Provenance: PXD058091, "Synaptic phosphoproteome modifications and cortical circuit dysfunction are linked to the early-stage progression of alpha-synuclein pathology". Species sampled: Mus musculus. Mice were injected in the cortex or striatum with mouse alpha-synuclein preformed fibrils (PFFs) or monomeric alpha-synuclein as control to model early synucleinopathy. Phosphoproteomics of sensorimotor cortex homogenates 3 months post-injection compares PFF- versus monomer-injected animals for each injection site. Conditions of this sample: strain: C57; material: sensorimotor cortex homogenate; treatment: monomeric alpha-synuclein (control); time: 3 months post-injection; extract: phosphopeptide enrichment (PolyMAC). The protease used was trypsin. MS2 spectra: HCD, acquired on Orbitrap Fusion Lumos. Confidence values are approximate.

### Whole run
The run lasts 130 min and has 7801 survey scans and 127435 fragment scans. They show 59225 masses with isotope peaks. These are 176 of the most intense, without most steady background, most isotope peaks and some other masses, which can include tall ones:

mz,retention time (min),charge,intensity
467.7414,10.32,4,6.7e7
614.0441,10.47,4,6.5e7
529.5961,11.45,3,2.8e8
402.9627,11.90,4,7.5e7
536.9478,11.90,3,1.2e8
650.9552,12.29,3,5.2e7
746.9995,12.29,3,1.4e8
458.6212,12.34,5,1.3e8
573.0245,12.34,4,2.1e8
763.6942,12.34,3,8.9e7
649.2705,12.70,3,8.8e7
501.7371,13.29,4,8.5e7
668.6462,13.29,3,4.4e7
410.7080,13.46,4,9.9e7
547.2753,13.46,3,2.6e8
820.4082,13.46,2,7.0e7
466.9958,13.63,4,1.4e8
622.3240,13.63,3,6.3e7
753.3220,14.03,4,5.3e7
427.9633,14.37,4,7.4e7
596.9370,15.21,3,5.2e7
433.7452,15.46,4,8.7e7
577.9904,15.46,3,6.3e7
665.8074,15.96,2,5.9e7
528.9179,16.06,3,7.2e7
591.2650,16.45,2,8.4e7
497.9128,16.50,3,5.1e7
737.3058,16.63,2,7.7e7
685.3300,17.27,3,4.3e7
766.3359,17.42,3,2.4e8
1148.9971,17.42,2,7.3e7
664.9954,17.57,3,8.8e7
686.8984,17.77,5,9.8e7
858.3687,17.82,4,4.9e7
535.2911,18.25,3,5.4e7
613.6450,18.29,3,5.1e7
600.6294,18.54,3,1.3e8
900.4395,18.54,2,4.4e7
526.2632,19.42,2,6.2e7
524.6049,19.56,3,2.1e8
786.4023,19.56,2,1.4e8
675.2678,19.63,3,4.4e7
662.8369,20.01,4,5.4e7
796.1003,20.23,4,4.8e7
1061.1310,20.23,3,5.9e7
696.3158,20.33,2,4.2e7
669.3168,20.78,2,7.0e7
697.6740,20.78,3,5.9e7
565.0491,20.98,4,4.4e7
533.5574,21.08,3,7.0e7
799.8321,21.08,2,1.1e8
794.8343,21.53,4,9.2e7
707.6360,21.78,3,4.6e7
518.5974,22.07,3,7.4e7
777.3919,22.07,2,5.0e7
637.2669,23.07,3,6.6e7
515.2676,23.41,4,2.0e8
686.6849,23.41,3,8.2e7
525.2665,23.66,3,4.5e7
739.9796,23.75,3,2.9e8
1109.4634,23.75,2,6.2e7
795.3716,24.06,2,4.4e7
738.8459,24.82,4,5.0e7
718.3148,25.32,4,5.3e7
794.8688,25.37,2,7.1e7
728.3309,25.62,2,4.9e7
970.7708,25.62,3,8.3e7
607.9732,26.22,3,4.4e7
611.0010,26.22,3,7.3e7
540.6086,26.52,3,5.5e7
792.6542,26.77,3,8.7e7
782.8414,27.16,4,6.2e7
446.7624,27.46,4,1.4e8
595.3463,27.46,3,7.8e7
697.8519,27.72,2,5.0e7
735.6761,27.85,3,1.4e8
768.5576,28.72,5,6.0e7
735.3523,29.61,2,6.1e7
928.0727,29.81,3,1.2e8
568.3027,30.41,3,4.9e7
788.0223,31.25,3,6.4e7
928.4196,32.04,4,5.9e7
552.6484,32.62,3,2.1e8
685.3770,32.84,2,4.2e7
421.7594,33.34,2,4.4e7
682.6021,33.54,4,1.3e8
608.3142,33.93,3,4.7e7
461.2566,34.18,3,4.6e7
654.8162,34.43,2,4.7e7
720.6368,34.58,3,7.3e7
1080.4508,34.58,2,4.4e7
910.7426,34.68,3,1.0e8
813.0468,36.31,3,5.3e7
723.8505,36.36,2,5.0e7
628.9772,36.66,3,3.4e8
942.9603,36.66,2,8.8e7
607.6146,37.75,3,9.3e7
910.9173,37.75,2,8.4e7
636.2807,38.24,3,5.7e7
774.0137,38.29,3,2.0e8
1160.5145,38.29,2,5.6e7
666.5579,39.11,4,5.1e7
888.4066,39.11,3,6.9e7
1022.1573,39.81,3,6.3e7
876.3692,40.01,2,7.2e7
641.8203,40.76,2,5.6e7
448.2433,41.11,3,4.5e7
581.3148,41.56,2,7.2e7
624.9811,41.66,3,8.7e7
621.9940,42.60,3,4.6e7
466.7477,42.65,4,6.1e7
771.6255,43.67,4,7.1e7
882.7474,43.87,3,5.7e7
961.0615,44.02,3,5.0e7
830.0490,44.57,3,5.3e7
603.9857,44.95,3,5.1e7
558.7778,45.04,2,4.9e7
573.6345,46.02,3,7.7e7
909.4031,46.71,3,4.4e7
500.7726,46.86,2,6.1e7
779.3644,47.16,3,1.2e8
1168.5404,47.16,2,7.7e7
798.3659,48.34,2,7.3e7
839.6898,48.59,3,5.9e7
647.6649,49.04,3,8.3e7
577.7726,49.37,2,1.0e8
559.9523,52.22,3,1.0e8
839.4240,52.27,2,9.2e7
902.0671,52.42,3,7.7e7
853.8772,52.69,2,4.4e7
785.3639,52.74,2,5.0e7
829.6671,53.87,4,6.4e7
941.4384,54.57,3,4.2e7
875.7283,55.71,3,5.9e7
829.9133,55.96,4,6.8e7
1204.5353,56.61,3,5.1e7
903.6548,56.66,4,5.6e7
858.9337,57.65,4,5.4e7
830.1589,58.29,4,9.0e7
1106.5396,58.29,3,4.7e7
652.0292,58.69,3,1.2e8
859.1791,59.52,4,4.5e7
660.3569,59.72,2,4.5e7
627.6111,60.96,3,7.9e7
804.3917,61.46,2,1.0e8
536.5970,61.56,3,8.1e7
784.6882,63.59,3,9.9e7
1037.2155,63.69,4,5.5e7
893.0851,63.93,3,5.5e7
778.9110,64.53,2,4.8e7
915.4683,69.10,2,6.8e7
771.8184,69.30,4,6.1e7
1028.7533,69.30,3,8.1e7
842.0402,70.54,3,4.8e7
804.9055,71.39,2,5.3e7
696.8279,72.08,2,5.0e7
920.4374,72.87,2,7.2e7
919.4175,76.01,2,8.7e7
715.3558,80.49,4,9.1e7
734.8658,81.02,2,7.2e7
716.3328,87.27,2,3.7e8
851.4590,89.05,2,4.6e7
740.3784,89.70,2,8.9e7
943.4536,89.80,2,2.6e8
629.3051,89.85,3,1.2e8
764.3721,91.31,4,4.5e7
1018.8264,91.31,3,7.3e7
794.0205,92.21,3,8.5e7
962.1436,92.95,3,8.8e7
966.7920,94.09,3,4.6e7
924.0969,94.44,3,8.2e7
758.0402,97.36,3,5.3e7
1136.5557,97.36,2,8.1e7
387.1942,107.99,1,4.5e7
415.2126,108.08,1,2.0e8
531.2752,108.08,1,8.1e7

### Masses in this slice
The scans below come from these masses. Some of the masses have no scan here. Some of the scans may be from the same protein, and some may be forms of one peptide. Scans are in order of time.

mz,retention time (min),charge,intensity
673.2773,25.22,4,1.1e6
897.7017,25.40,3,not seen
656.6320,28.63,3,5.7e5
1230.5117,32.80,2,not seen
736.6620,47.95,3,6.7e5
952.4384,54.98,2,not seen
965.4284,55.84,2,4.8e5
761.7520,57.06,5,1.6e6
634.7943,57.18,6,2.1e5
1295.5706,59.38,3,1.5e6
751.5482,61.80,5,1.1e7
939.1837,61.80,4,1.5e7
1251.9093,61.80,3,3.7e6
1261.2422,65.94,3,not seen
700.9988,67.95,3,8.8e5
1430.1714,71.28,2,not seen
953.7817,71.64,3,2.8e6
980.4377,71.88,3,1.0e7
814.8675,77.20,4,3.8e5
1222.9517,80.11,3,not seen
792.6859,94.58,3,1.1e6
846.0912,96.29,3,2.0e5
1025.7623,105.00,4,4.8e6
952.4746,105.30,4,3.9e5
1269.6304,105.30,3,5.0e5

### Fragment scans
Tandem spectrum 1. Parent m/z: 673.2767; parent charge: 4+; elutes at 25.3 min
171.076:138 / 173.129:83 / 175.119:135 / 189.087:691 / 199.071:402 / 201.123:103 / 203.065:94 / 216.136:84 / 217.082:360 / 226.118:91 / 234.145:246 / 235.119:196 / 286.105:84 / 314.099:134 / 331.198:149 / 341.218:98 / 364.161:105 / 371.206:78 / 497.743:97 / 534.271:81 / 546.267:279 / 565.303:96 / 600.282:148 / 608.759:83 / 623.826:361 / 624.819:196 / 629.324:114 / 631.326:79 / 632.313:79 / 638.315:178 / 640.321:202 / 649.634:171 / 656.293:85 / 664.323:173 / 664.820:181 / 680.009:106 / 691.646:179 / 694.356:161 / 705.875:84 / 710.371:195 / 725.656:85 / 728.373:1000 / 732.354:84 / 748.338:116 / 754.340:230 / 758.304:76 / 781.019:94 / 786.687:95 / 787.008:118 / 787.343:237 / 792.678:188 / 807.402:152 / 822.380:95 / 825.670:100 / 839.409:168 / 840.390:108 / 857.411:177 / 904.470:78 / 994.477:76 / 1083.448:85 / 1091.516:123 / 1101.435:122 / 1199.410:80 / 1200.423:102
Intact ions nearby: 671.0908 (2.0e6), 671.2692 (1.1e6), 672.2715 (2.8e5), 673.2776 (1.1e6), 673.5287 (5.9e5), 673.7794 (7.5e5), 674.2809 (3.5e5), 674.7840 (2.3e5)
What it could be:
1. DTDSTGS(+79.97)PDRDGMPSPHEPPYHSK (confidence 80%)
2. DTDS(+79.97)TGSPDRDGMPSPHEPPYHSK (confidence 5%)
3. DTDST(+79.97)GSPDRDGMPSPHEPPYHSK (confidence 5%)
The fragments leave the site open.
Peak identities, taking the likeliest candidate: a2 at 189.087, b2-H2O at 199.071, int. DS at 203.065, y2-H2O at 216.136, b2 at 217.082, y2 at 234.145, int. PH at 235.119, b3-H2O at 314.099, int. PHE at 364.161, y3 at 371.206, y8(2+) at 497.743, y4 at 534.271, y9(2+) at 546.267, y5 at 631.326, y11(2+) at 638.315, y17(3+) at 649.634, y6-H2O at 710.371, y6 at 728.373, y13(2+) at 732.354, y21(3+) at 787.008, y21(3+) iso1 at 787.343, y7-H2O at 839.409, y7-NH3 at 840.390, y7 at 857.411, y8 at 994.477, y9 at 1091.516

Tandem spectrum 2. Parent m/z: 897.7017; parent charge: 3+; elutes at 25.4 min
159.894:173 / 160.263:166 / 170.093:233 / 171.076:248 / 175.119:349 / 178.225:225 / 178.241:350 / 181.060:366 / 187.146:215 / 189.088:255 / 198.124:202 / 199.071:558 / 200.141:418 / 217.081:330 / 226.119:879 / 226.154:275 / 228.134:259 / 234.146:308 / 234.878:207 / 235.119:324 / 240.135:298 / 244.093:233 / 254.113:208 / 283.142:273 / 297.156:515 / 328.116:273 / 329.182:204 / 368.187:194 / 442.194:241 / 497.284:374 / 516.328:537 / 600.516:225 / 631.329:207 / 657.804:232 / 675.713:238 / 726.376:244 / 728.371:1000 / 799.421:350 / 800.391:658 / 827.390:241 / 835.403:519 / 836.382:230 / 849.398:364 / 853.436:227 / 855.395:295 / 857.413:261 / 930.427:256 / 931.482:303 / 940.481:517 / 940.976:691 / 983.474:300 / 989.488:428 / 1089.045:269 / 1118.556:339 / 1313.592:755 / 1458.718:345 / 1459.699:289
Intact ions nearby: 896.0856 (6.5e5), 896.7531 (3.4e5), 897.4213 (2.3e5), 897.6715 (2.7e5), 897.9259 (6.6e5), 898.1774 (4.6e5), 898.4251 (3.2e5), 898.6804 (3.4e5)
What it could be:
1. DTDSTGSPDRDGMPS(+79.97)PHEPPYHSK via the M+1 peak (confidence 35%)
2. DTDSTGS(+79.97)PDRDGMPSPHEPPYHSK via the M+1 peak (confidence 10%)
3. DTDS(+79.97)TGSPDRDGMPSPHEPPYHSK via the M+1 peak (confidence 5%)
4. DTDST(+79.97)GSPDRDGMPSPHEPPYHSK via the M+1 peak (confidence 5%)
5. none of these (confidence 45%)
The fragments leave the site open.
Peak identities, taking the likeliest candidate: a2 at 189.088, b2-H2O at 199.071, b2 at 217.081, y2 at 234.146, y6 at 728.371, y7 at 857.413

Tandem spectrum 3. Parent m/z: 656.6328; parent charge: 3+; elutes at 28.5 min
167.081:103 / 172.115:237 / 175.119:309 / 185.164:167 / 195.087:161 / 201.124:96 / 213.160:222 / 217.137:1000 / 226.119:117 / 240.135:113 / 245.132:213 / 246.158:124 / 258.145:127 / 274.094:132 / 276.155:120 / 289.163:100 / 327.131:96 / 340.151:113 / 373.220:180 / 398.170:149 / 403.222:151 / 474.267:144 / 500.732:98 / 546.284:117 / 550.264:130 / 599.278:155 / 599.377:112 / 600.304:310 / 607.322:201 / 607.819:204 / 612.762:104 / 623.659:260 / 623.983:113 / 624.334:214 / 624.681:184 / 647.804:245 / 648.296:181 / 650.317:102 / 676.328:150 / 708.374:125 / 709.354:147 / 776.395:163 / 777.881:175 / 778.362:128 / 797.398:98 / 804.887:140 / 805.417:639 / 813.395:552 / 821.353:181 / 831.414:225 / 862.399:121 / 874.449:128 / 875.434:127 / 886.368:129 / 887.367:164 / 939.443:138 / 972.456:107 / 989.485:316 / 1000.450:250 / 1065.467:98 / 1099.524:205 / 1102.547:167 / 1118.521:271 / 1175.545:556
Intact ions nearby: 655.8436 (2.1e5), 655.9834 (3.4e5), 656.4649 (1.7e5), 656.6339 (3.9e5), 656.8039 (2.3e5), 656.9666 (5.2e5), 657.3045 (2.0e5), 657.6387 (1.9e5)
What it could be:
1. MIANSLNHDS(+79.97)PPHTPTR (confidence 99%)
Peak identities: y1 at 175.119, a2 at 217.137, b2 at 245.132, y3 at 373.220, y7(2+) at 403.222, y4 at 474.267, y10(2+) at 612.762, y6 at 708.374, y14-H3PO4(2+) at 777.881, y15-H3PO4(2+) at 813.395, y8-H3PO4 at 874.449, y9-H3PO4 at 989.485

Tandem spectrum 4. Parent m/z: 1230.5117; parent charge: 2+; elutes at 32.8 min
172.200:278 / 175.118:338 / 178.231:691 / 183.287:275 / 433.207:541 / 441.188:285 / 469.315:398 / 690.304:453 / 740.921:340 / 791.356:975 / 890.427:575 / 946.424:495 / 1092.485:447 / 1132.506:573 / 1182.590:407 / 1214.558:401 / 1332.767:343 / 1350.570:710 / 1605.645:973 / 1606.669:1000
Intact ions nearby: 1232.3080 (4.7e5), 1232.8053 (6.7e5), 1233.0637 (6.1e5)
What it could be:
1. LNQSGASVGT(+79.97)DEESDVTQEEER (confidence 70%)
2. LNQSGAS(+79.97)VGTDEESDVTQEEER (confidence 15%)
3. none of these (confidence 15%)
The fragments leave the site open.
Peak identities, taking the likeliest candidate: y1 at 175.118, y3 at 433.207, y5 at 690.304, y6 at 791.356, y7 at 890.427, y9 at 1092.485, y11 at 1350.570, y14-H3PO4 at 1605.645

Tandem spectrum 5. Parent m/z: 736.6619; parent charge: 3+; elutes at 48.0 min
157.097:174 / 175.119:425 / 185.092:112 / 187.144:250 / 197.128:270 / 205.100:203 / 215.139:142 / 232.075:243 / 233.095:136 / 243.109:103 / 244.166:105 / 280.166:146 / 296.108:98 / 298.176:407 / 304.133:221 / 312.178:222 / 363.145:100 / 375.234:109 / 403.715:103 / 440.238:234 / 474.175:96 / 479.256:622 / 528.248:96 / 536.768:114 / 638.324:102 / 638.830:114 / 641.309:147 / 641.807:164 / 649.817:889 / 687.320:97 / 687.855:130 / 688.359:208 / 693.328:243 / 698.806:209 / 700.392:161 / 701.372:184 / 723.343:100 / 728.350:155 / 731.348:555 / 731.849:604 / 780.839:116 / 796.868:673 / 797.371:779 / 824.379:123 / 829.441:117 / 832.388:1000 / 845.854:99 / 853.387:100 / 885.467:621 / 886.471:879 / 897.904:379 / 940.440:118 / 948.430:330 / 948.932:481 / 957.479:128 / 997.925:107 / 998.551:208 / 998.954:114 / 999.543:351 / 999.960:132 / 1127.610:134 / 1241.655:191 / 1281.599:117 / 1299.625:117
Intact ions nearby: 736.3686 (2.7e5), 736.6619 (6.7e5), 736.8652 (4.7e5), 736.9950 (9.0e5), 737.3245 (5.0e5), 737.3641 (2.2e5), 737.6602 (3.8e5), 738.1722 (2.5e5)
What it could be:
1. LTTMAMYPEDHYRGS(+79.97)LSR (confidence 90%)
2. LTTMAMYPEDHYRGSLS(+79.97)R (confidence 10%)
The fragments leave the site open.
Peak identities, taking the likeliest candidate: y1 at 175.119, a2 at 187.144, b2-H2O at 197.128, int. TM-CO at 205.100, b2 at 215.139, int. TM at 233.095, b3-H2O at 298.176, int. TMA at 304.133, y3 at 375.234, y8-H3PO4(2+) at 479.256, y8(2+) at 528.248, y9-H3PO4(2+) at 536.768, y11-H3PO4(2+) at 649.817, y11(2+) at 698.806, y12-H3PO4(2+) at 731.348, y12-H3PO4(2+) iso1 at 731.849, y13-H3PO4(2+) at 796.868, y13-H3PO4(2+) iso1 at 797.371, y14-H3PO4(2+) at 832.388, y13(2+) at 845.854, y15-H3PO4(2+) at 897.904, y16-H3PO4(2+) at 948.430, y16-H3PO4(2+) iso1 at 948.932, y17-H3PO4(2+) at 998.954
Further peaks fit a co-eluting peptide: AC(+57.02)NQLGQFLQHR (2+, m/z 736.37): b2 at 232.075, y2 at 312.178, y3 at 440.238, b4 at 474.175, y5 at 700.392, y7 at 885.467, y8 at 998.551

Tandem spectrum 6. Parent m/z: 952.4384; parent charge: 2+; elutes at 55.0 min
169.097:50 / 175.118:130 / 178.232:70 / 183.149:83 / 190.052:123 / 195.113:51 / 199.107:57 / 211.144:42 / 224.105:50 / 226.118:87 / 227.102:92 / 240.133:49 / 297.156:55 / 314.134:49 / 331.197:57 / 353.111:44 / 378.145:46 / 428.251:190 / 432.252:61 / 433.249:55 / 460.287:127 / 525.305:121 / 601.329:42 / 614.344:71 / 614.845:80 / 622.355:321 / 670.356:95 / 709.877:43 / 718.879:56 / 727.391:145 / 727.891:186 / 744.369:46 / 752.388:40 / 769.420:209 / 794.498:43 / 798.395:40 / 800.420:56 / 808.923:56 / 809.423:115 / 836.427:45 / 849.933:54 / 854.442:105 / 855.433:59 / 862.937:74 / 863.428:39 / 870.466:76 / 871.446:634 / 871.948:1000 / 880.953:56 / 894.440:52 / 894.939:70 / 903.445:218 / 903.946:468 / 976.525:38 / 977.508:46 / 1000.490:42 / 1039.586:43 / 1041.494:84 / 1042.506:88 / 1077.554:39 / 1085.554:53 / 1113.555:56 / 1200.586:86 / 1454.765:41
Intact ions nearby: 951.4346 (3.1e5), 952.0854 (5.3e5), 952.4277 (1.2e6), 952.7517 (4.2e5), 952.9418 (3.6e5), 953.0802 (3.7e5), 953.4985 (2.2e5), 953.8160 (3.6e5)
What it could be:
1. PIS(+79.97)PTENNTTPPDALTR (confidence 75%)
2. none of these (confidence 25%)
Peak identities: y1 at 175.118, a2 at 183.149, b2 at 211.144, b3 at 378.145, y4 at 460.287, y7-NH3 at 752.388, y7 at 769.420, y8 at 870.466, precursor-H3PO4(2+) at 903.445, precursor-H3PO4(2+) iso1 at 903.946, y10 at 1085.554

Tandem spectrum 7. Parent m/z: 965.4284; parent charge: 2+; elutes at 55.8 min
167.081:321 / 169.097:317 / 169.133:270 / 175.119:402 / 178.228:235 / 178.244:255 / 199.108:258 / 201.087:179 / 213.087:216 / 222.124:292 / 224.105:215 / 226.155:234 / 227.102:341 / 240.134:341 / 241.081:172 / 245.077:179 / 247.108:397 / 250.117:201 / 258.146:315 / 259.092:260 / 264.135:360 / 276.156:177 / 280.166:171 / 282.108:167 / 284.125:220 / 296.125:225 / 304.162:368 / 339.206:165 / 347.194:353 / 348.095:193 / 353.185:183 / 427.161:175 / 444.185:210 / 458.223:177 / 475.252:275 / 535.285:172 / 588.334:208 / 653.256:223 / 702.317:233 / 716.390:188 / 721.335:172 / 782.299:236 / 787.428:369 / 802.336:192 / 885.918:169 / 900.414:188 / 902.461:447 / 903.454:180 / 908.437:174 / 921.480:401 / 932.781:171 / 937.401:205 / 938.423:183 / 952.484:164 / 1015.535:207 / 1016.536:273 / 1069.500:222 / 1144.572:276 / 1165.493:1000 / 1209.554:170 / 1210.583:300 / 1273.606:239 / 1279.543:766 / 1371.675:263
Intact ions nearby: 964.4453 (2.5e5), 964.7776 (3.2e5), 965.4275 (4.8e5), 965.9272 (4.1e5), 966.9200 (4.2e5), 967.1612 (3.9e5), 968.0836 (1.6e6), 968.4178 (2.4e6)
What it could be:
1. QYTS(+79.97)PEEIDAQLQAEK (confidence 70%)
2. QYT(+79.97)SPEEIDAQLQAEK (confidence 20%)
3. QY(+79.97)TSPEEIDAQLQAEK (confidence 5%)
The fragments leave the site open.
Peak identities, taking the likeliest candidate: y2-H2O at 258.146, a2 at 264.135, y2 at 276.156, y3 at 347.194, y4-NH3 at 458.223, y4 at 475.252, y5 at 588.334, y6 at 716.390, y7 at 787.428, y8 at 902.461, y9 at 1015.535, y10 at 1144.572, y11 at 1273.606

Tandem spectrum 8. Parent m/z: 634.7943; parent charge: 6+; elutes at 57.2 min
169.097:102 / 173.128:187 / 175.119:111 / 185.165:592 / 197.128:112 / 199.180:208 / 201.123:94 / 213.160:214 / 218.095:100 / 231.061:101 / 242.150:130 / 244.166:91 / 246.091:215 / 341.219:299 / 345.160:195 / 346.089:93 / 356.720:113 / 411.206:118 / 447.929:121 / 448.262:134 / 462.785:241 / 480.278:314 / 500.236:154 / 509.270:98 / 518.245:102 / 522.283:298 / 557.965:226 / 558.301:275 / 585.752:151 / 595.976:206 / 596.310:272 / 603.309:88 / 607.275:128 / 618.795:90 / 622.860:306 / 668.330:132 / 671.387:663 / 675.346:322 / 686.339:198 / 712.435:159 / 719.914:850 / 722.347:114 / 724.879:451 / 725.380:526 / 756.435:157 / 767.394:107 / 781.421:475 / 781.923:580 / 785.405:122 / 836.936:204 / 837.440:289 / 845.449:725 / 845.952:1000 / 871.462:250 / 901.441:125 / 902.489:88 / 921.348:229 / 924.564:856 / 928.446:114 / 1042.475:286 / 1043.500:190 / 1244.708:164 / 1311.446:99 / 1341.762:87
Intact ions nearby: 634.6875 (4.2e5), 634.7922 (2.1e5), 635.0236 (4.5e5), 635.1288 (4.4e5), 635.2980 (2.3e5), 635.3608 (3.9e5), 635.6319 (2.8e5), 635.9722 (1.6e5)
What it could be:
1. TVSETPAVPPVS(+79.97)EDEDDDDDATPPPVIAPRPEHTK (confidence 40%)
2. TVSETPAVPPVSEDEDDDDDAT(+79.97)PPPVIAPRPEHTK (confidence 20%)
3. none of these (confidence 40%)
The fragments leave the site open.
Peak identities, taking the likeliest candidate: a2 at 173.128, b2 at 201.123, int. DDD at 346.089, y12(3+) at 447.929, y12(3+) iso1 at 448.262, y13(3+) at 480.278, b5-H2O at 500.236, b5 at 518.245, y11(2+) at 622.860, b7-H2O at 668.330, y12(2+) at 671.387, b7 at 686.339, y13(2+) at 719.914, b8-H2O at 767.394, b8 at 785.405, y11 at 1244.708, y12 at 1341.762

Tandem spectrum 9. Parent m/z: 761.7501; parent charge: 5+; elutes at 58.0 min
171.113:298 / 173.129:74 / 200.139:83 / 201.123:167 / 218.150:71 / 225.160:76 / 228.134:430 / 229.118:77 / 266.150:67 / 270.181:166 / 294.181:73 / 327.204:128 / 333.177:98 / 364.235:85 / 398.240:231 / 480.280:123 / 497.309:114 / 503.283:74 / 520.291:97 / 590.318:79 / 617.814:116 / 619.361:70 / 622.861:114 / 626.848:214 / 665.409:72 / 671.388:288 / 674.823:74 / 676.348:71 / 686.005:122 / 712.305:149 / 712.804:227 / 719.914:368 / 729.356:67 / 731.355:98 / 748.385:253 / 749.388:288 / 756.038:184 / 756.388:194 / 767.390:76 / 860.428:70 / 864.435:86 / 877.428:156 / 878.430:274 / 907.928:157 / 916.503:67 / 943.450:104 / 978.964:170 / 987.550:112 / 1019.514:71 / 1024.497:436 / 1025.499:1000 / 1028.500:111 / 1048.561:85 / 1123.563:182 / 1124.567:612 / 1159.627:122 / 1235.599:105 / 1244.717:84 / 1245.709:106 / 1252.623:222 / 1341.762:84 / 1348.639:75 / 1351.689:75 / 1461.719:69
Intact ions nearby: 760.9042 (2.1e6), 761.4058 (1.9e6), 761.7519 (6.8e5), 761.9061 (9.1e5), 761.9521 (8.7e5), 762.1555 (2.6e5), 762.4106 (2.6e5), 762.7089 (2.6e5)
What it could be:
1. TVSET(+79.97)PAVPPVSEDEDDDDDATPPPVIAPRPEHTK via the M+1 peak (confidence 40%)
2. TVS(+79.97)ETPAVPPVSEDEDDDDDATPPPVIAPRPEHTK via the M+1 peak (confidence 10%)
3. none of these (confidence 50%)
The fragments leave the site open.
Peak identities, taking the likeliest candidate: a2 at 173.129, b2 at 201.123, y13(3+) at 480.280, y11(2+) at 622.861, y12(2+) at 671.388, y13(2+) at 719.914, y20(3+) at 729.356, b8-H3PO4 at 767.390, y11 at 1244.717, y12 at 1341.762

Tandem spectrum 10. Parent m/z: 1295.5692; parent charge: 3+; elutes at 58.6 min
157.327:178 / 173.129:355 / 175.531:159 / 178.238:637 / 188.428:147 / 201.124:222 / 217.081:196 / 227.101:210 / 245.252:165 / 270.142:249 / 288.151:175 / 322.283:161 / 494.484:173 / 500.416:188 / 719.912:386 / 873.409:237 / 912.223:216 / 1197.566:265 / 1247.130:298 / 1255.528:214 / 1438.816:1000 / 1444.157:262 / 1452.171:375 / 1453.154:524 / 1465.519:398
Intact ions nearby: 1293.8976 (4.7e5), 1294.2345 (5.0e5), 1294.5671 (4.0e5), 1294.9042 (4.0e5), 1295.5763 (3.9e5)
What it could be:
1. TVSET(+79.97)PAVPPVSEDEDDDDDAT(+79.97)PPPVIAPRPEHTK via the M+1 peak (confidence 25%)
2. TVS(+79.97)ETPAVPPVSEDEDDDDDAT(+79.97)PPPVIAPRPEHTK via the M+1 peak (confidence 10%)
3. TVSETPAVPPVS(+79.97)EDEDDDDDAT(+79.97)PPPVIAPRPEHTK via the M+1 peak (confidence 10%)
4. TVSET(+79.97)PAVPPVS(+79.97)EDEDDDDDATPPPVIAPRPEHTK via the M+1 peak (confidence 5%)
5. none of these (confidence 50%)
The fragments leave the site open.
Peak identities, taking the likeliest candidate: a2 at 173.129, b2 at 201.124, b3-H2O at 270.142, b3 at 288.151, y13(2+) at 719.912, y22(2+) at 1255.528, y13 at 1438.816

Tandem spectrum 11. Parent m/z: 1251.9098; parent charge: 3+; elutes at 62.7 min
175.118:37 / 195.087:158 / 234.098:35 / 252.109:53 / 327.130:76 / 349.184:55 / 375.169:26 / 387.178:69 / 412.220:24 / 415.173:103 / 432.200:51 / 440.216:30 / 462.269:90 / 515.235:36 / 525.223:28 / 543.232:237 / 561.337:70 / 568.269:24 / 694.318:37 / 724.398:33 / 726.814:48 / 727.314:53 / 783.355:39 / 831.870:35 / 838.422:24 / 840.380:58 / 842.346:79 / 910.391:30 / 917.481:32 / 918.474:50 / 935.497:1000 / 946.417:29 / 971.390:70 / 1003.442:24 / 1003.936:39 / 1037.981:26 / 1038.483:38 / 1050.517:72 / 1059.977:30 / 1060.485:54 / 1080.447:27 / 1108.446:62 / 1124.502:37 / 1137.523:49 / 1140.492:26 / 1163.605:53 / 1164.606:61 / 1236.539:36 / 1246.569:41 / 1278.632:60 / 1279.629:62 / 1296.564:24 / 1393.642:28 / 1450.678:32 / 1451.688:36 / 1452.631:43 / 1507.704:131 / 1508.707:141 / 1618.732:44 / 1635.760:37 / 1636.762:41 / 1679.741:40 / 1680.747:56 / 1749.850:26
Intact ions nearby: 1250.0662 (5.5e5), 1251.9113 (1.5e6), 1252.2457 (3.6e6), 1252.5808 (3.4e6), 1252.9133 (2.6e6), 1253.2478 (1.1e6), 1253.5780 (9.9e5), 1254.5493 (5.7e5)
What it could be:
1. HGGYQPSDEHKTDLNPDNLQGGDDLDPNYVLSSR (confidence 99%)
Peak identities: y1 at 175.118, b2 at 195.087, b3-H2O at 234.098, b3 at 252.109, int. NPD at 327.130, y3 at 349.184, int. PNY at 375.169, a4 at 387.178, b4 at 415.173, int. DLNP at 440.216, y4 at 462.269, a5 at 515.235, b5-H2O at 525.223, b5 at 543.232, y5 at 561.337, int. PSDEHK at 694.318, y6 at 724.398, b13(2+) at 726.814, b7 at 727.314, b14(2+) at 783.355, b15-NH3(2+) at 831.870, b15(2+) at 840.380, b8 at 842.346, y8-H2O at 917.481, y8-NH3 at 918.474, y8 at 935.497, b17(2+) at 946.417, b9 at 971.390, b18(2+) at 1003.442, b18(2+) iso1 at 1003.936, y19(2+) at 1037.981, y19(2+) iso1 at 1038.483, y9 at 1050.517, b19(2+) at 1059.977, b19(2+) iso1 at 1060.485, a10 at 1080.447, b10 at 1108.446, y10 at 1163.605, y10 iso1 at 1164.606, b11 at 1236.539, y11 at 1278.632, y11 iso1 at 1279.629, y12 at 1393.642, y13 at 1450.678, y13 iso1 at 1451.688, b13 at 1452.631, y14 at 1507.704, y14 iso1 at 1508.707, y15-NH3 at 1618.732, y15 at 1635.760, y15 iso1 at 1636.762, b15 at 1679.741, b15 iso1 at 1680.747

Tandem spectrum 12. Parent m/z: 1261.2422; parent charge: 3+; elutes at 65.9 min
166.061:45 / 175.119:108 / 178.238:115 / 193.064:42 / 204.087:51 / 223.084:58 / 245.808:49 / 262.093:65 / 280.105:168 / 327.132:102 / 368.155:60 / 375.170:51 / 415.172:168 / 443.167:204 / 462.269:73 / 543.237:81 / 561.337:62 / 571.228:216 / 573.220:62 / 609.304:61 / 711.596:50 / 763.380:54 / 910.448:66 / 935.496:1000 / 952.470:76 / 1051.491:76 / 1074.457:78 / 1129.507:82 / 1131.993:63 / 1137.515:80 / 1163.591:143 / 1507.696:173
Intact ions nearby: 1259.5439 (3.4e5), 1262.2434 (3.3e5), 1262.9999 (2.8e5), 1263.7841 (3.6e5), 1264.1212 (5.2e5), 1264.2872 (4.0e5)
What it could be:
1. (+27.99)-HGGYQPSDEHKTDLNPDNLQGGDDLDPNYVLSSR (confidence 40%)
2. none of these (confidence 60%)
Peak identities: b1 at 166.061, y1 at 175.119, b2 at 223.084, b3-H2O at 262.093, b3 at 280.105, int. NPD at 327.132, int. PNY at 375.170, a4 at 415.172, b4 at 443.167, y4 at 462.269, y5 at 561.337, b5 at 571.228, y8 at 935.496, b20-NH3(2+) at 1129.507, y14 at 1507.696

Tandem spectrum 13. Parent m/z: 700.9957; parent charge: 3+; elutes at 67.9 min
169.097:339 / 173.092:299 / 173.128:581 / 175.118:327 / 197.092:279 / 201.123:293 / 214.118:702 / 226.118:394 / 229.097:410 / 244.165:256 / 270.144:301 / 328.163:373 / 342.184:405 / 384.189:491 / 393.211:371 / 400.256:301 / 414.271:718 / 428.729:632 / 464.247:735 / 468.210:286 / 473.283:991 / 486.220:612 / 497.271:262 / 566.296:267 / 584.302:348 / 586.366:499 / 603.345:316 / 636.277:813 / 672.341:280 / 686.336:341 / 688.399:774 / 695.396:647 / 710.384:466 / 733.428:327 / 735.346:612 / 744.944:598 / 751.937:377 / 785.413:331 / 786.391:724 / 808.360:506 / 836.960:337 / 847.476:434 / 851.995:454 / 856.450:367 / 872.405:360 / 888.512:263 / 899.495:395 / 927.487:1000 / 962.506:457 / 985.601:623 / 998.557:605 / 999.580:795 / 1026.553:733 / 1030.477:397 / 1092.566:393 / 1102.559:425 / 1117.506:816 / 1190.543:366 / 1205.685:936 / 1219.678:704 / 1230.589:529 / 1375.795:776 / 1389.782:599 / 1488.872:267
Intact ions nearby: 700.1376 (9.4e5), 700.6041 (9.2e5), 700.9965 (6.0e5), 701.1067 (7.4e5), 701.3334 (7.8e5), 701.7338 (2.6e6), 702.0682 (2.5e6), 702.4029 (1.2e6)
What it could be:
1. DMPLNERSSSIST(+79.97)IDTVR (confidence 45%)
2. DMPLNERSSSIS(+79.97)TIDTVR (confidence 40%)
3. none of these (confidence 15%)
The fragments leave the site open.
Peak identities, taking the likeliest candidate: y1 at 175.118, y5 at 603.345, b9 at 1030.477, b10 at 1117.506, b11 at 1230.589

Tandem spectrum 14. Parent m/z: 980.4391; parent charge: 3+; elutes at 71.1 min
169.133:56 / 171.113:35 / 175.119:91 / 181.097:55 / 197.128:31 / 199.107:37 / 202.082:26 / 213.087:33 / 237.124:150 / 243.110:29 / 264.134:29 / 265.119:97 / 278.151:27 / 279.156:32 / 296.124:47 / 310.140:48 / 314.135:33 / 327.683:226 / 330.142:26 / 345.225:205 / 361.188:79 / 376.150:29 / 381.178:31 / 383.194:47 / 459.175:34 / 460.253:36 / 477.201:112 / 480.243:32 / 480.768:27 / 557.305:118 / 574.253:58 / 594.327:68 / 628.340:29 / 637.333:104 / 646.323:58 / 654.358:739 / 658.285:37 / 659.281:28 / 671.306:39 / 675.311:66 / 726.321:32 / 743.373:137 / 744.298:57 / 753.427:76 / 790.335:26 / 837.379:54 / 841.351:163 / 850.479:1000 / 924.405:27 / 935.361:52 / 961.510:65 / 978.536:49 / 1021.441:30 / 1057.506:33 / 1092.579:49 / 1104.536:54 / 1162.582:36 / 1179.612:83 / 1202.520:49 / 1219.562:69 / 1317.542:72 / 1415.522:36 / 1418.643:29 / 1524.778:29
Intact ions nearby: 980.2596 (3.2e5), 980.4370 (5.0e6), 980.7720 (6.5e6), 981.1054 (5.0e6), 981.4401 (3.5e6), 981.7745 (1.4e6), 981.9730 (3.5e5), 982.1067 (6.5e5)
What it could be:
1. TYET(+79.97)PPPS(+79.97)PGLDPTFSNQPVPPDAVR (confidence 95%)
Peak identities: int. PV-CO at 169.133, int. GL at 171.113, y1 at 175.119, int. PT-H2O at 181.097, int. PV at 197.128, int. PT at 199.107, int. SN at 202.082, int. DP at 213.087, a2 at 237.124, int. NQ at 243.110, b2 at 265.119, y5(2+) at 279.156, int. DPT-H2O at 296.124, int. PPD at 310.140, int. DPT at 314.135, y6(2+) at 327.683, int. SNQ at 330.142, y3 at 345.225, b3-H2O at 376.150, int. PPDA at 381.178, int. PGLD at 383.194, y4 at 460.253, b4-H3PO4 at 477.201, int. PGLDP at 480.243, y9-H2O(2+) at 480.768, y5 at 557.305, b5-H3PO4 at 574.253, y6-NH3 at 637.333, y6 at 654.358, b6-H3PO4 at 671.306, int. PTFSNQ at 675.311, y7 at 753.427, y8 at 850.479, b8-H3PO4 at 935.361, y9-NH3 at 961.510, y9 at 978.536, y10 at 1092.579, y11-NH3 at 1162.582, y11 at 1179.612, b11-H3PO4 at 1202.520, b12-H3PO4 at 1317.542, b12 at 1415.522, y14 at 1524.778

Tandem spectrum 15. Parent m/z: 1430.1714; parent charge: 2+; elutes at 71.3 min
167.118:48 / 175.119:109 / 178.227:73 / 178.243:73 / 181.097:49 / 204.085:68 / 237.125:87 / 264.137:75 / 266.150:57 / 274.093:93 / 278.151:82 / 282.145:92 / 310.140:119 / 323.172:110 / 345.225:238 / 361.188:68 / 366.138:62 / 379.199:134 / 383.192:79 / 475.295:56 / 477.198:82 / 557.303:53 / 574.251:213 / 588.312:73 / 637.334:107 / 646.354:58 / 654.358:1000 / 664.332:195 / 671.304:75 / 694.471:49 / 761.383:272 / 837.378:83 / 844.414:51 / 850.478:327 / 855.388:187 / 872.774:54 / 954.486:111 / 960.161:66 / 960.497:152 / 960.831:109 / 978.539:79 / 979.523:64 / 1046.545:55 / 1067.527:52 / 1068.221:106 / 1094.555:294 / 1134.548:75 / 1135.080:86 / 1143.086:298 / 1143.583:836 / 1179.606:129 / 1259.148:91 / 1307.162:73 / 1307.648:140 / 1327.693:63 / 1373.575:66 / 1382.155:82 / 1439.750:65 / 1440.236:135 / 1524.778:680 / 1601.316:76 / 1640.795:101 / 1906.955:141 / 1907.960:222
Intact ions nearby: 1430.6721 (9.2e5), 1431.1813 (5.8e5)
What it could be:
1. T(+79.97)YETPPPSPGLDPTFSNQPVPPDAVR (confidence 45%)
2. TYET(+79.97)PPPSPGLDPTFSNQPVPPDAVR (confidence 45%)
The fragments leave the site open.
Peak identities, taking the likeliest candidate: y1 at 175.119, int. PPS-H2O at 264.137, int. PPS at 282.145, int. PPD at 310.140, y3 at 345.225, int. PPPS at 379.199, int. PGLD at 383.192, b4-H3PO4 at 477.198, y5 at 557.303, b5-H3PO4 at 574.251, y6-NH3 at 637.334, y6 at 654.358, b6-H3PO4 at 671.304, y8 at 850.478, b8-H3PO4 at 855.388, y9 at 978.539, y21(2+) at 1094.555, y22(2+) at 1143.086, y11 at 1179.606, y14 at 1524.778, y18 at 1906.955, y18 iso1 at 1907.960

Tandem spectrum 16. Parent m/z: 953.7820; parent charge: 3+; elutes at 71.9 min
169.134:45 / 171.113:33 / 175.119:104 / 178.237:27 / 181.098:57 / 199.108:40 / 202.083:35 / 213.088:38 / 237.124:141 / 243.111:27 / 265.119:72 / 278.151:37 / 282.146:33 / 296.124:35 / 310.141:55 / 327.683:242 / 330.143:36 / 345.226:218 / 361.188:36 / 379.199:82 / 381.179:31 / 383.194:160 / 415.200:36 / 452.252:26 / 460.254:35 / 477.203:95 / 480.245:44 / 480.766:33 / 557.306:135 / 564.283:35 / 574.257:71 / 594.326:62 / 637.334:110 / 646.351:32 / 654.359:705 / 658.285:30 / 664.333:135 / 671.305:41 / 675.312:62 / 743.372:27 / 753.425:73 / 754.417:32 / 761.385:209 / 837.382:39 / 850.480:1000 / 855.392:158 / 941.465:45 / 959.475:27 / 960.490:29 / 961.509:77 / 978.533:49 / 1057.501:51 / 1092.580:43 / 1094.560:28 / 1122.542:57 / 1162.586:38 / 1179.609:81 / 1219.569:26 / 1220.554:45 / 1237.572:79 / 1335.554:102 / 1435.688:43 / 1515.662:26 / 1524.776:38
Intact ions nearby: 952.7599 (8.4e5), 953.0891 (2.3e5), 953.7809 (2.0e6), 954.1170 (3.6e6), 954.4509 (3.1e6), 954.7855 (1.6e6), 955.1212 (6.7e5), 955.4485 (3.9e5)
Against scan 14, this peptide measures about 79.97 Da lighter. The peaks in common include scan 14's y6, y6(2+), y7, y8, y9, y10, y11 and y14. Moved by the same mass: that scan's b12 to 1335.554.
What it could be:
1. TYET(+79.97)PPPSPGLDPTFSNQPVPPDAVR (confidence 90%)
Peak identities: int. GL at 171.113, y1 at 175.119, int. PT-H2O at 181.098, int. PT at 199.108, int. SN at 202.083, int. DP at 213.088, a2 at 237.124, int. NQ at 243.111, b2 at 265.119, int. PPS at 282.146, int. PPD at 310.141, y6(2+) at 327.683, int. SNQ at 330.143, y3 at 345.226, int. PPPS at 379.199, int. PPDA at 381.179, int. PGLD at 383.194, int. PSPGL at 452.252, y4 at 460.254, b4-H3PO4 at 477.203, int. PGLDP at 480.245, y9-H2O(2+) at 480.766, y5 at 557.306, b5-H3PO4 at 574.257, y6-NH3 at 637.334, y6 at 654.359, b6-H3PO4 at 671.305, int. PTFSNQ at 675.312, y7 at 753.425, y8 at 850.480, b8-H3PO4 at 855.392, y9-NH3 at 961.509, y9 at 978.533, y10 at 1092.580, y21(2+) at 1094.560, b11-H3PO4 at 1122.542, y11-NH3 at 1162.586, y11 at 1179.609, b12-H3PO4 at 1237.572, b12 at 1335.554, b14-H3PO4 at 1435.688, y14 at 1524.776

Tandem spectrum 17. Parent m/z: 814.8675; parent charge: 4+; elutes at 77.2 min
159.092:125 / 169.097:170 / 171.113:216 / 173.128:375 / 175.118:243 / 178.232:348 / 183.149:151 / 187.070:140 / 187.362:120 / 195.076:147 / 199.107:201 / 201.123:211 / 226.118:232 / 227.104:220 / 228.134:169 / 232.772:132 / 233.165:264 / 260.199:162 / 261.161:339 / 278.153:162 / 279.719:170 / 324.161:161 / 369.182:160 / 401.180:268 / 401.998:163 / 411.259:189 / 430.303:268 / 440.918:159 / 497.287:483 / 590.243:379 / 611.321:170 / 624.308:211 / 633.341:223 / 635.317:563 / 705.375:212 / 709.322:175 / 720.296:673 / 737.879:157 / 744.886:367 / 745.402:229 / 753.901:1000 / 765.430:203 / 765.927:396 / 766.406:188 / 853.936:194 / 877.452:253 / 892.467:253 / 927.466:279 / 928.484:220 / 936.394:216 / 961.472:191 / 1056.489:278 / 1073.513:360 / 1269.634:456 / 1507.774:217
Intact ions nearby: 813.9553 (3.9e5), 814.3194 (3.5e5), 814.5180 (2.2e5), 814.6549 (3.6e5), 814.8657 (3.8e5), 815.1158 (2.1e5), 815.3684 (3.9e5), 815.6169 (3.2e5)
What it could be:
1. REDGFDFS(+79.97)NEADSSIPGSPIQHGSTDLGIK (confidence 80%)
2. REDGFDFSNEADS(+79.97)SIPGSPIQHGSTDLGIK (confidence 5%)
3. none of these (confidence 15%)
The fragments leave the site open.
Peak identities, taking the likeliest candidate: y2 at 260.199, b3 at 401.180, y4 at 430.303, b10-H3PO4(2+) at 590.243, y14(2+) at 705.375, b6 at 720.296, y15(2+) at 753.901, b8-H3PO4 at 936.394

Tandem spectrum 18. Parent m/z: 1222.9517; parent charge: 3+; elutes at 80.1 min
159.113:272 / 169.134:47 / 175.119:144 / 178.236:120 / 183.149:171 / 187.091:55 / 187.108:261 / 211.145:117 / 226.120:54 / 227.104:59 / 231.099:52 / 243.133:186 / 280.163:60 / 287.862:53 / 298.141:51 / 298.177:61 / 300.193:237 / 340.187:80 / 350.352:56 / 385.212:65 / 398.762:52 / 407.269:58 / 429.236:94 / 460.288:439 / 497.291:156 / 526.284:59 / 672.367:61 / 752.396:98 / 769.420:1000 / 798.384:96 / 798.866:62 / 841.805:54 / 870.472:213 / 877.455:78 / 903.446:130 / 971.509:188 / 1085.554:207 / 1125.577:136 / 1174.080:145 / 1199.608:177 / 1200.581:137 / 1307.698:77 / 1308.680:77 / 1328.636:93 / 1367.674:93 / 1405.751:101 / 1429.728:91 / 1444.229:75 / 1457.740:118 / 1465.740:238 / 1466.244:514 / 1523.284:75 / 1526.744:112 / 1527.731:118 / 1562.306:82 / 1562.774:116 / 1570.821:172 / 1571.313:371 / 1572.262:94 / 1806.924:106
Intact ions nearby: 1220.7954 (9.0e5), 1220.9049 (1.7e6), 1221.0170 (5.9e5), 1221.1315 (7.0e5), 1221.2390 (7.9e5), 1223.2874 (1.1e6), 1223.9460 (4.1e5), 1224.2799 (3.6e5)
What it could be:
1. SVIEPLPVTPTRDVATSPIS(+79.97)PTENNTTPPDALTR (confidence 90%)
2. SVIEPLPVTPTRDVATS(+79.97)PISPTENNTTPPDALTR (confidence 5%)
The fragments leave the site open.
Peak identities, taking the likeliest candidate: a2 at 159.113, y1 at 175.119, int. PL-CO at 183.149, b2 at 187.108, int. PL at 211.145, int. EP at 227.104, int. TE at 231.099, int. IE at 243.133, int. PVT-H2O at 280.163, int. PVT at 298.177, b3 at 300.193, int. IEP at 340.187, y7(2+) at 385.212, b4 at 429.236, y4 at 460.288, b5 at 526.284, y6 at 672.367, y7-NH3 at 752.396, y7 at 769.420, y15-H3PO4(2+) at 798.384, y8 at 870.472, y17-H3PO4(2+) at 903.446, y9 at 971.509, y10 at 1085.554, y11 at 1199.608, y12 at 1328.636, y26-H3PO4(2+) at 1367.674, b13 at 1405.751, y28-H3PO4(2+) at 1465.740, y28-H3PO4(2+) iso1 at 1466.244, y14 at 1526.744, y29-NH3(2+) at 1562.774, y30-H3PO4(2+) at 1570.821, y30-H3PO4(2+) iso1 at 1571.313

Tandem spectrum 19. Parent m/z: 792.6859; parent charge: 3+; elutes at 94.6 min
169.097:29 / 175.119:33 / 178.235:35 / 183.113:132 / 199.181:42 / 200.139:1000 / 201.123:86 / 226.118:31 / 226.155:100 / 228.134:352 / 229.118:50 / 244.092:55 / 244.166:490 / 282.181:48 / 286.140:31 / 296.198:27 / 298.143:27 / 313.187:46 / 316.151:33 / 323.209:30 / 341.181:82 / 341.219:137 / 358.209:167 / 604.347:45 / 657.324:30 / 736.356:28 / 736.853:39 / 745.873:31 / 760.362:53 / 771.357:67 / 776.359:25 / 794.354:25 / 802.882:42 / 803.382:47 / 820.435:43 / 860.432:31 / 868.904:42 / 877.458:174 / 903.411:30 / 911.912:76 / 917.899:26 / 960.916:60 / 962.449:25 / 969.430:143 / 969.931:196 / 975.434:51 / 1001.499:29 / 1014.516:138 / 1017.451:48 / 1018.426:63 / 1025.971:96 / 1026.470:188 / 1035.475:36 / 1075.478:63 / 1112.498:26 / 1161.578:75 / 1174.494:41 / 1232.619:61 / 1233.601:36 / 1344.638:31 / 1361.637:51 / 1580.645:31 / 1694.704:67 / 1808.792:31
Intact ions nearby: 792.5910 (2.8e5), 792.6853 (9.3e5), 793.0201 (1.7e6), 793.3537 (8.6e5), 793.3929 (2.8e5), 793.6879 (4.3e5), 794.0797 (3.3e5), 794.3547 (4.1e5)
What it could be:
1. NLIDSMDQEAFHGFS(+79.97)FVNPK (confidence 99%)
Peak identities: a2 at 200.139, int. ID-CO at 201.123, y2-H2O at 226.155, b2 at 228.134, int. ID at 229.118, int. DQ at 244.092, y2 at 244.166, int. IDS-H2O at 298.143, int. IDS at 316.151, b3-H2O at 323.209, y3-NH3 at 341.181, b3 at 341.219, y3 at 358.209, y5 at 604.347, y6 at 771.357, y13(2+) at 794.354, y14-H3PO4(2+) at 802.882, y14-H3PO4(2+) iso1 at 803.382, y7-H3PO4 at 820.435, y8-H3PO4 at 877.458, y16-H3PO4(2+) at 911.912, y16(2+) at 960.916, y17-H3PO4(2+) at 969.430, y17-H3PO4(2+) iso1 at 969.931, y8 at 975.434, y9-H3PO4 at 1014.516, y17(2+) at 1018.426, y18-H3PO4(2+) at 1025.971, y18-H3PO4(2+) iso1 at 1026.470, y9 at 1112.498, y10-H3PO4 at 1161.578, y11-H3PO4 at 1232.619

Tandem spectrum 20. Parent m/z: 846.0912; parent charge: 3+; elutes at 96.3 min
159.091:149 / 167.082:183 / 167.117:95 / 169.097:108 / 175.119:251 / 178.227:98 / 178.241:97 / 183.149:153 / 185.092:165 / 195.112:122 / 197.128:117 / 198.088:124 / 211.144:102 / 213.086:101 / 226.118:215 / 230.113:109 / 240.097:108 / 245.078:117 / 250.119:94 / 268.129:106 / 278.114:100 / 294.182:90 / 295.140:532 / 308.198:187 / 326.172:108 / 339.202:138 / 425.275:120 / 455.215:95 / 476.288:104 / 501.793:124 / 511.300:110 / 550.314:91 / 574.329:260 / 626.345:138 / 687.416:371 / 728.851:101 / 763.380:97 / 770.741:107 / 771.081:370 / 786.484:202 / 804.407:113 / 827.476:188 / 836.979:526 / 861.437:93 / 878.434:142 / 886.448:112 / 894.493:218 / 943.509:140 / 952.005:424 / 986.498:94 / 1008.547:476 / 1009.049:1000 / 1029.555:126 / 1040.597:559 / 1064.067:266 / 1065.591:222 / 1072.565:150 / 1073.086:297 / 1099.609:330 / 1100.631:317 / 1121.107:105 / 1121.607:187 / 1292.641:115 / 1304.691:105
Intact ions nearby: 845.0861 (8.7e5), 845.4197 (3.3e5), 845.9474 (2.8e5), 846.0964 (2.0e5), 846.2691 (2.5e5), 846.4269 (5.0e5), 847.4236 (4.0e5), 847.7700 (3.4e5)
What it could be:
1. AGS(+79.97)PQLDDIRVFQNEVLGTLQR (confidence 99%)
Peak identities: y1 at 175.119, b3-H3PO4 at 198.088, b4-H3PO4 at 295.140, int. PQL at 339.202, y5 at 574.329, y6 at 687.416, y7 at 786.484, y14(2+) at 836.979, y15(2+) at 894.493, y16(2+) at 952.005, y17(2+) at 1008.547, y17(2+) iso1 at 1009.049, y9 at 1029.555, y18-NH3(2+) at 1064.067, y18(2+) at 1072.565, y19(2+) at 1121.107, y19(2+) iso1 at 1121.607, y11 at 1304.691

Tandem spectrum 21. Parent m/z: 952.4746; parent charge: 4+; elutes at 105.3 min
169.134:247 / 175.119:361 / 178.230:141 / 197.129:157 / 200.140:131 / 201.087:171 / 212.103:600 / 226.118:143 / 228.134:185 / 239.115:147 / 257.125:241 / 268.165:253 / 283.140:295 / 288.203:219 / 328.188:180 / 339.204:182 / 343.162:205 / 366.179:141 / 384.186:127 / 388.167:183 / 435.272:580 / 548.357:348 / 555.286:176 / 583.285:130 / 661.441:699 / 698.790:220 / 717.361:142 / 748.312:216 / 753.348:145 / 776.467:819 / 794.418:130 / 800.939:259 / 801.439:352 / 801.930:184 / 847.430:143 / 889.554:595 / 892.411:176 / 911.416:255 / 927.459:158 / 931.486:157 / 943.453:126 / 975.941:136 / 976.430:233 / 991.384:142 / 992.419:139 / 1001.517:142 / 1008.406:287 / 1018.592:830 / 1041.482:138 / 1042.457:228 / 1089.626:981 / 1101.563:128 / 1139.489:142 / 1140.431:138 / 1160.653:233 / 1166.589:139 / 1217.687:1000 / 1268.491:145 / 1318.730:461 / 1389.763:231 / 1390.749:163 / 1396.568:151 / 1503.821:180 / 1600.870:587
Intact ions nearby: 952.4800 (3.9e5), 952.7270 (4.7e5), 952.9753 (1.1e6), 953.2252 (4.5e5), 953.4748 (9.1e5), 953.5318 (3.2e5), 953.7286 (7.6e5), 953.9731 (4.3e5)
What it could be:
1. PVAATNS(+79.97)ESAMQQVLDNLGSLPNATGAAELDLIFLR (confidence 55%)
2. PVAAT(+79.97)NSESAMQQVLDNLGSLPNATGAAELDLIFLR (confidence 25%)
3. PVAATNSES(+79.97)AMQQVLDNLGSLPNATGAAELDLIFLR (confidence 15%)
The fragments leave the site open.
Peak identities, taking the likeliest candidate: a2 at 169.134, y1 at 175.119, b2 at 197.129, int. QV-CO at 200.140, int. AE at 201.087, int. PN at 212.103, int. QV at 228.134, int. QQ at 257.125, b3 at 268.165, int. PNA at 283.140, y2 at 288.203, int. VLD at 328.188, b4 at 339.204, int. LDN at 343.162, int. PNAT at 384.186, int. MQQ at 388.167, y3 at 435.272, y4 at 548.357, y5 at 661.441, y6 at 776.467, y15(2+) at 800.939, y15(2+) iso1 at 801.439, y7 at 889.554, b10-NH3 at 991.384, b10 at 1008.406, y8 at 1018.592, y9 at 1089.626, y11 at 1217.687, y12 at 1318.730, y13 at 1389.763, y14 at 1503.821, y15 at 1600.870

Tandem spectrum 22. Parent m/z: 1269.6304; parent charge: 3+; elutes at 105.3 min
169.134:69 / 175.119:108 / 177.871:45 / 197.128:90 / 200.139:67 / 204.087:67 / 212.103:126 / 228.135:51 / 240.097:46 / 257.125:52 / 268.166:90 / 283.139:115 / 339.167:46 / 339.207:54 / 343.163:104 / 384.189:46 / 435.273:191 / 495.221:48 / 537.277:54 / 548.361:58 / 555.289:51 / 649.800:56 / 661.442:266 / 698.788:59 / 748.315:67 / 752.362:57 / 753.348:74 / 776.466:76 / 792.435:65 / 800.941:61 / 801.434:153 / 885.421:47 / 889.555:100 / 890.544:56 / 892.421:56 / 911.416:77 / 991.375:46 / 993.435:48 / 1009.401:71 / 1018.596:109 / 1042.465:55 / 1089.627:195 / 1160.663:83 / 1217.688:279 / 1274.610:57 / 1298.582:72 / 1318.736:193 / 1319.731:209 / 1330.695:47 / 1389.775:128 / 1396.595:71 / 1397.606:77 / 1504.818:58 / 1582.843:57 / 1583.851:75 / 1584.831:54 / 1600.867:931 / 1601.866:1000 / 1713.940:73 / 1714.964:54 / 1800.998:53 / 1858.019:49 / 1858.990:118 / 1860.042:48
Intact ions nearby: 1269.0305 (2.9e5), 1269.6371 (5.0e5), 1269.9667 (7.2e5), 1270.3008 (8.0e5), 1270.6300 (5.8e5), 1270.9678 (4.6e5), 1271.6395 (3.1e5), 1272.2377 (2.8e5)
What it could be:
1. PVAATNSES(+79.97)AMQQVLDNLGSLPNATGAAELDLIFLR (confidence 40%)
2. PVAATNS(+79.97)ESAMQQVLDNLGSLPNATGAAELDLIFLR (confidence 35%)
3. PVAAT(+79.97)NSESAMQQVLDNLGSLPNATGAAELDLIFLR (confidence 20%)
The fragments leave the site open.
Peak identities, taking the likeliest candidate: a2 at 169.134, y1 at 175.119, b2 at 197.128, int. QV-CO at 200.139, int. PN at 212.103, int. QV at 228.135, int. QQ at 257.125, b3 at 268.166, int. PNA at 283.139, b4 at 339.207, int. LDN at 343.163, int. PNAT at 384.189, y3 at 435.273, b6-NH3 at 537.277, y4 at 548.361, y5 at 661.442, b8-H2O at 752.362, b8-NH3 at 753.348, y6 at 776.466, y15-NH3(2+) at 792.435, y15(2+) at 800.941, y7 at 889.555, b10-NH3 at 991.375, y8 at 1018.596, y9 at 1089.627, y10 at 1160.663, y11 at 1217.688, y12 at 1318.736, y12 iso1 at 1319.731, y13 at 1389.775, y15-H2O at 1582.843, y15-NH3 at 1583.851, y15 at 1600.867, y15 iso1 at 1601.866, y16 at 1713.940, y17 at 1800.998, y18 at 1858.019

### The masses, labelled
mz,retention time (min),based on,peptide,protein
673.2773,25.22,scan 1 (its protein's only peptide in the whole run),DTDSTGS(+79.97)PDRDGMPSPHEPPYHSK (site uncertain),Sgip1 (rests on one peptide)
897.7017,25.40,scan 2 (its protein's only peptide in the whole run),DTDSTGSPDRDGMPS(+79.97)PHEPPYHSK via the M+1 peak (only a guess),"Sgip1, if the peptide is right (rests on one peptide)"
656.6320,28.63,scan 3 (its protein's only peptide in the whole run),MIANSLNHDS(+79.97)PPHTPTR,Uncharacterized protein C19orf47 homolog (Q8R3Y5) (rests on one peptide)
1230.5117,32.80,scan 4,LNQSGASVGT(+79.97)DEESDVTQEEER (site uncertain),Ranbp2
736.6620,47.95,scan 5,LTTMAMYPEDHYRGS(+79.97)LSR (site uncertain),Rhot1 (or a close relative)
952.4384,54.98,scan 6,PIS(+79.97)PTENNTTPPDALTR (uncertain),"Pak1, if the peptide is right"
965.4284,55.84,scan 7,QYTS(+79.97)PEEIDAQLQAEK (site uncertain),Pdap1
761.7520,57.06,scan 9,TVSET(+79.97)PAVPPVSEDEDDDDDATPPPVIAPRPEHTK via the M+1 peak (only a guess),"a variant or close relative of Pak1, if the peptide is right"
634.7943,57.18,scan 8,TVSETPAVPPVS(+79.97)EDEDDDDDATPPPVIAPRPEHTK (only a guess),"a variant or close relative of Pak1, if the peptide is right"
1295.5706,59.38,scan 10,TVSET(+79.97)PAVPPVSEDEDDDDDAT(+79.97)PPPVIAPRPEHTK via the M+1 peak (only a guess),"a variant or close relative of Pak1, if the peptide is right"
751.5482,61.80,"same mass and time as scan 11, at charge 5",HGGYQPSDEHKTDLNPDNLQGGDDLDPNYVLSSR,Ckb
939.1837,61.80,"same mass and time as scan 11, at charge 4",HGGYQPSDEHKTDLNPDNLQGGDDLDPNYVLSSR,Ckb
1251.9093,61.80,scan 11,HGGYQPSDEHKTDLNPDNLQGGDDLDPNYVLSSR,Ckb
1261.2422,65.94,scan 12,(+27.99)-HGGYQPSDEHKTDLNPDNLQGGDDLDPNYVLSSR (only a guess),"Ckb, if the peptide is right"
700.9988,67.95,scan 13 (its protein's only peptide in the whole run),DMPLNERSSSIST(+79.97)IDTVR (site uncertain),Alms1 (rests on one peptide)
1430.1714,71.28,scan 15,T(+79.97)YETPPPSPGLDPTFSNQPVPPDAVR (site uncertain),Mpp2
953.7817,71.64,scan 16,TYET(+79.97)PPPSPGLDPTFSNQPVPPDAVR,Mpp2
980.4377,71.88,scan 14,TYET(+79.97)PPPS(+79.97)PGLDPTFSNQPVPPDAVR,Mpp2
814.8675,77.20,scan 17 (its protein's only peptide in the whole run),REDGFDFS(+79.97)NEADSSIPGSPIQHGSTDLGIK (site uncertain),Hycc2 (rests on one peptide)
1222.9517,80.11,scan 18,SVIEPLPVTPTRDVATSPIS(+79.97)PTENNTTPPDALTR (site uncertain),Pak1
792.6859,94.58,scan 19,NLIDSMDQEAFHGFS(+79.97)FVNPK,Prkcd
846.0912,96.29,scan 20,AGS(+79.97)PQLDDIRVFQNEVLGTLQR,Eif2b5
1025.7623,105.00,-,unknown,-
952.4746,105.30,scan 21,PVAATNS(+79.97)ESAMQQVLDNLGSLPNATGAAELDLIFLR (site uncertain),Mpp2
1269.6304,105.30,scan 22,PVAATNSES(+79.97)AMQQVLDNLGSLPNATGAAELDLIFLR (site uncertain),Mpp2

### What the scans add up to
- Scans 14, 15, 16, 21 and 22: 2 peptides of MAGUK p55 subfamily member 2 (Mpp2, Q9WV34). These scans cover residues 2-37 and 114-139 of its 552 residues.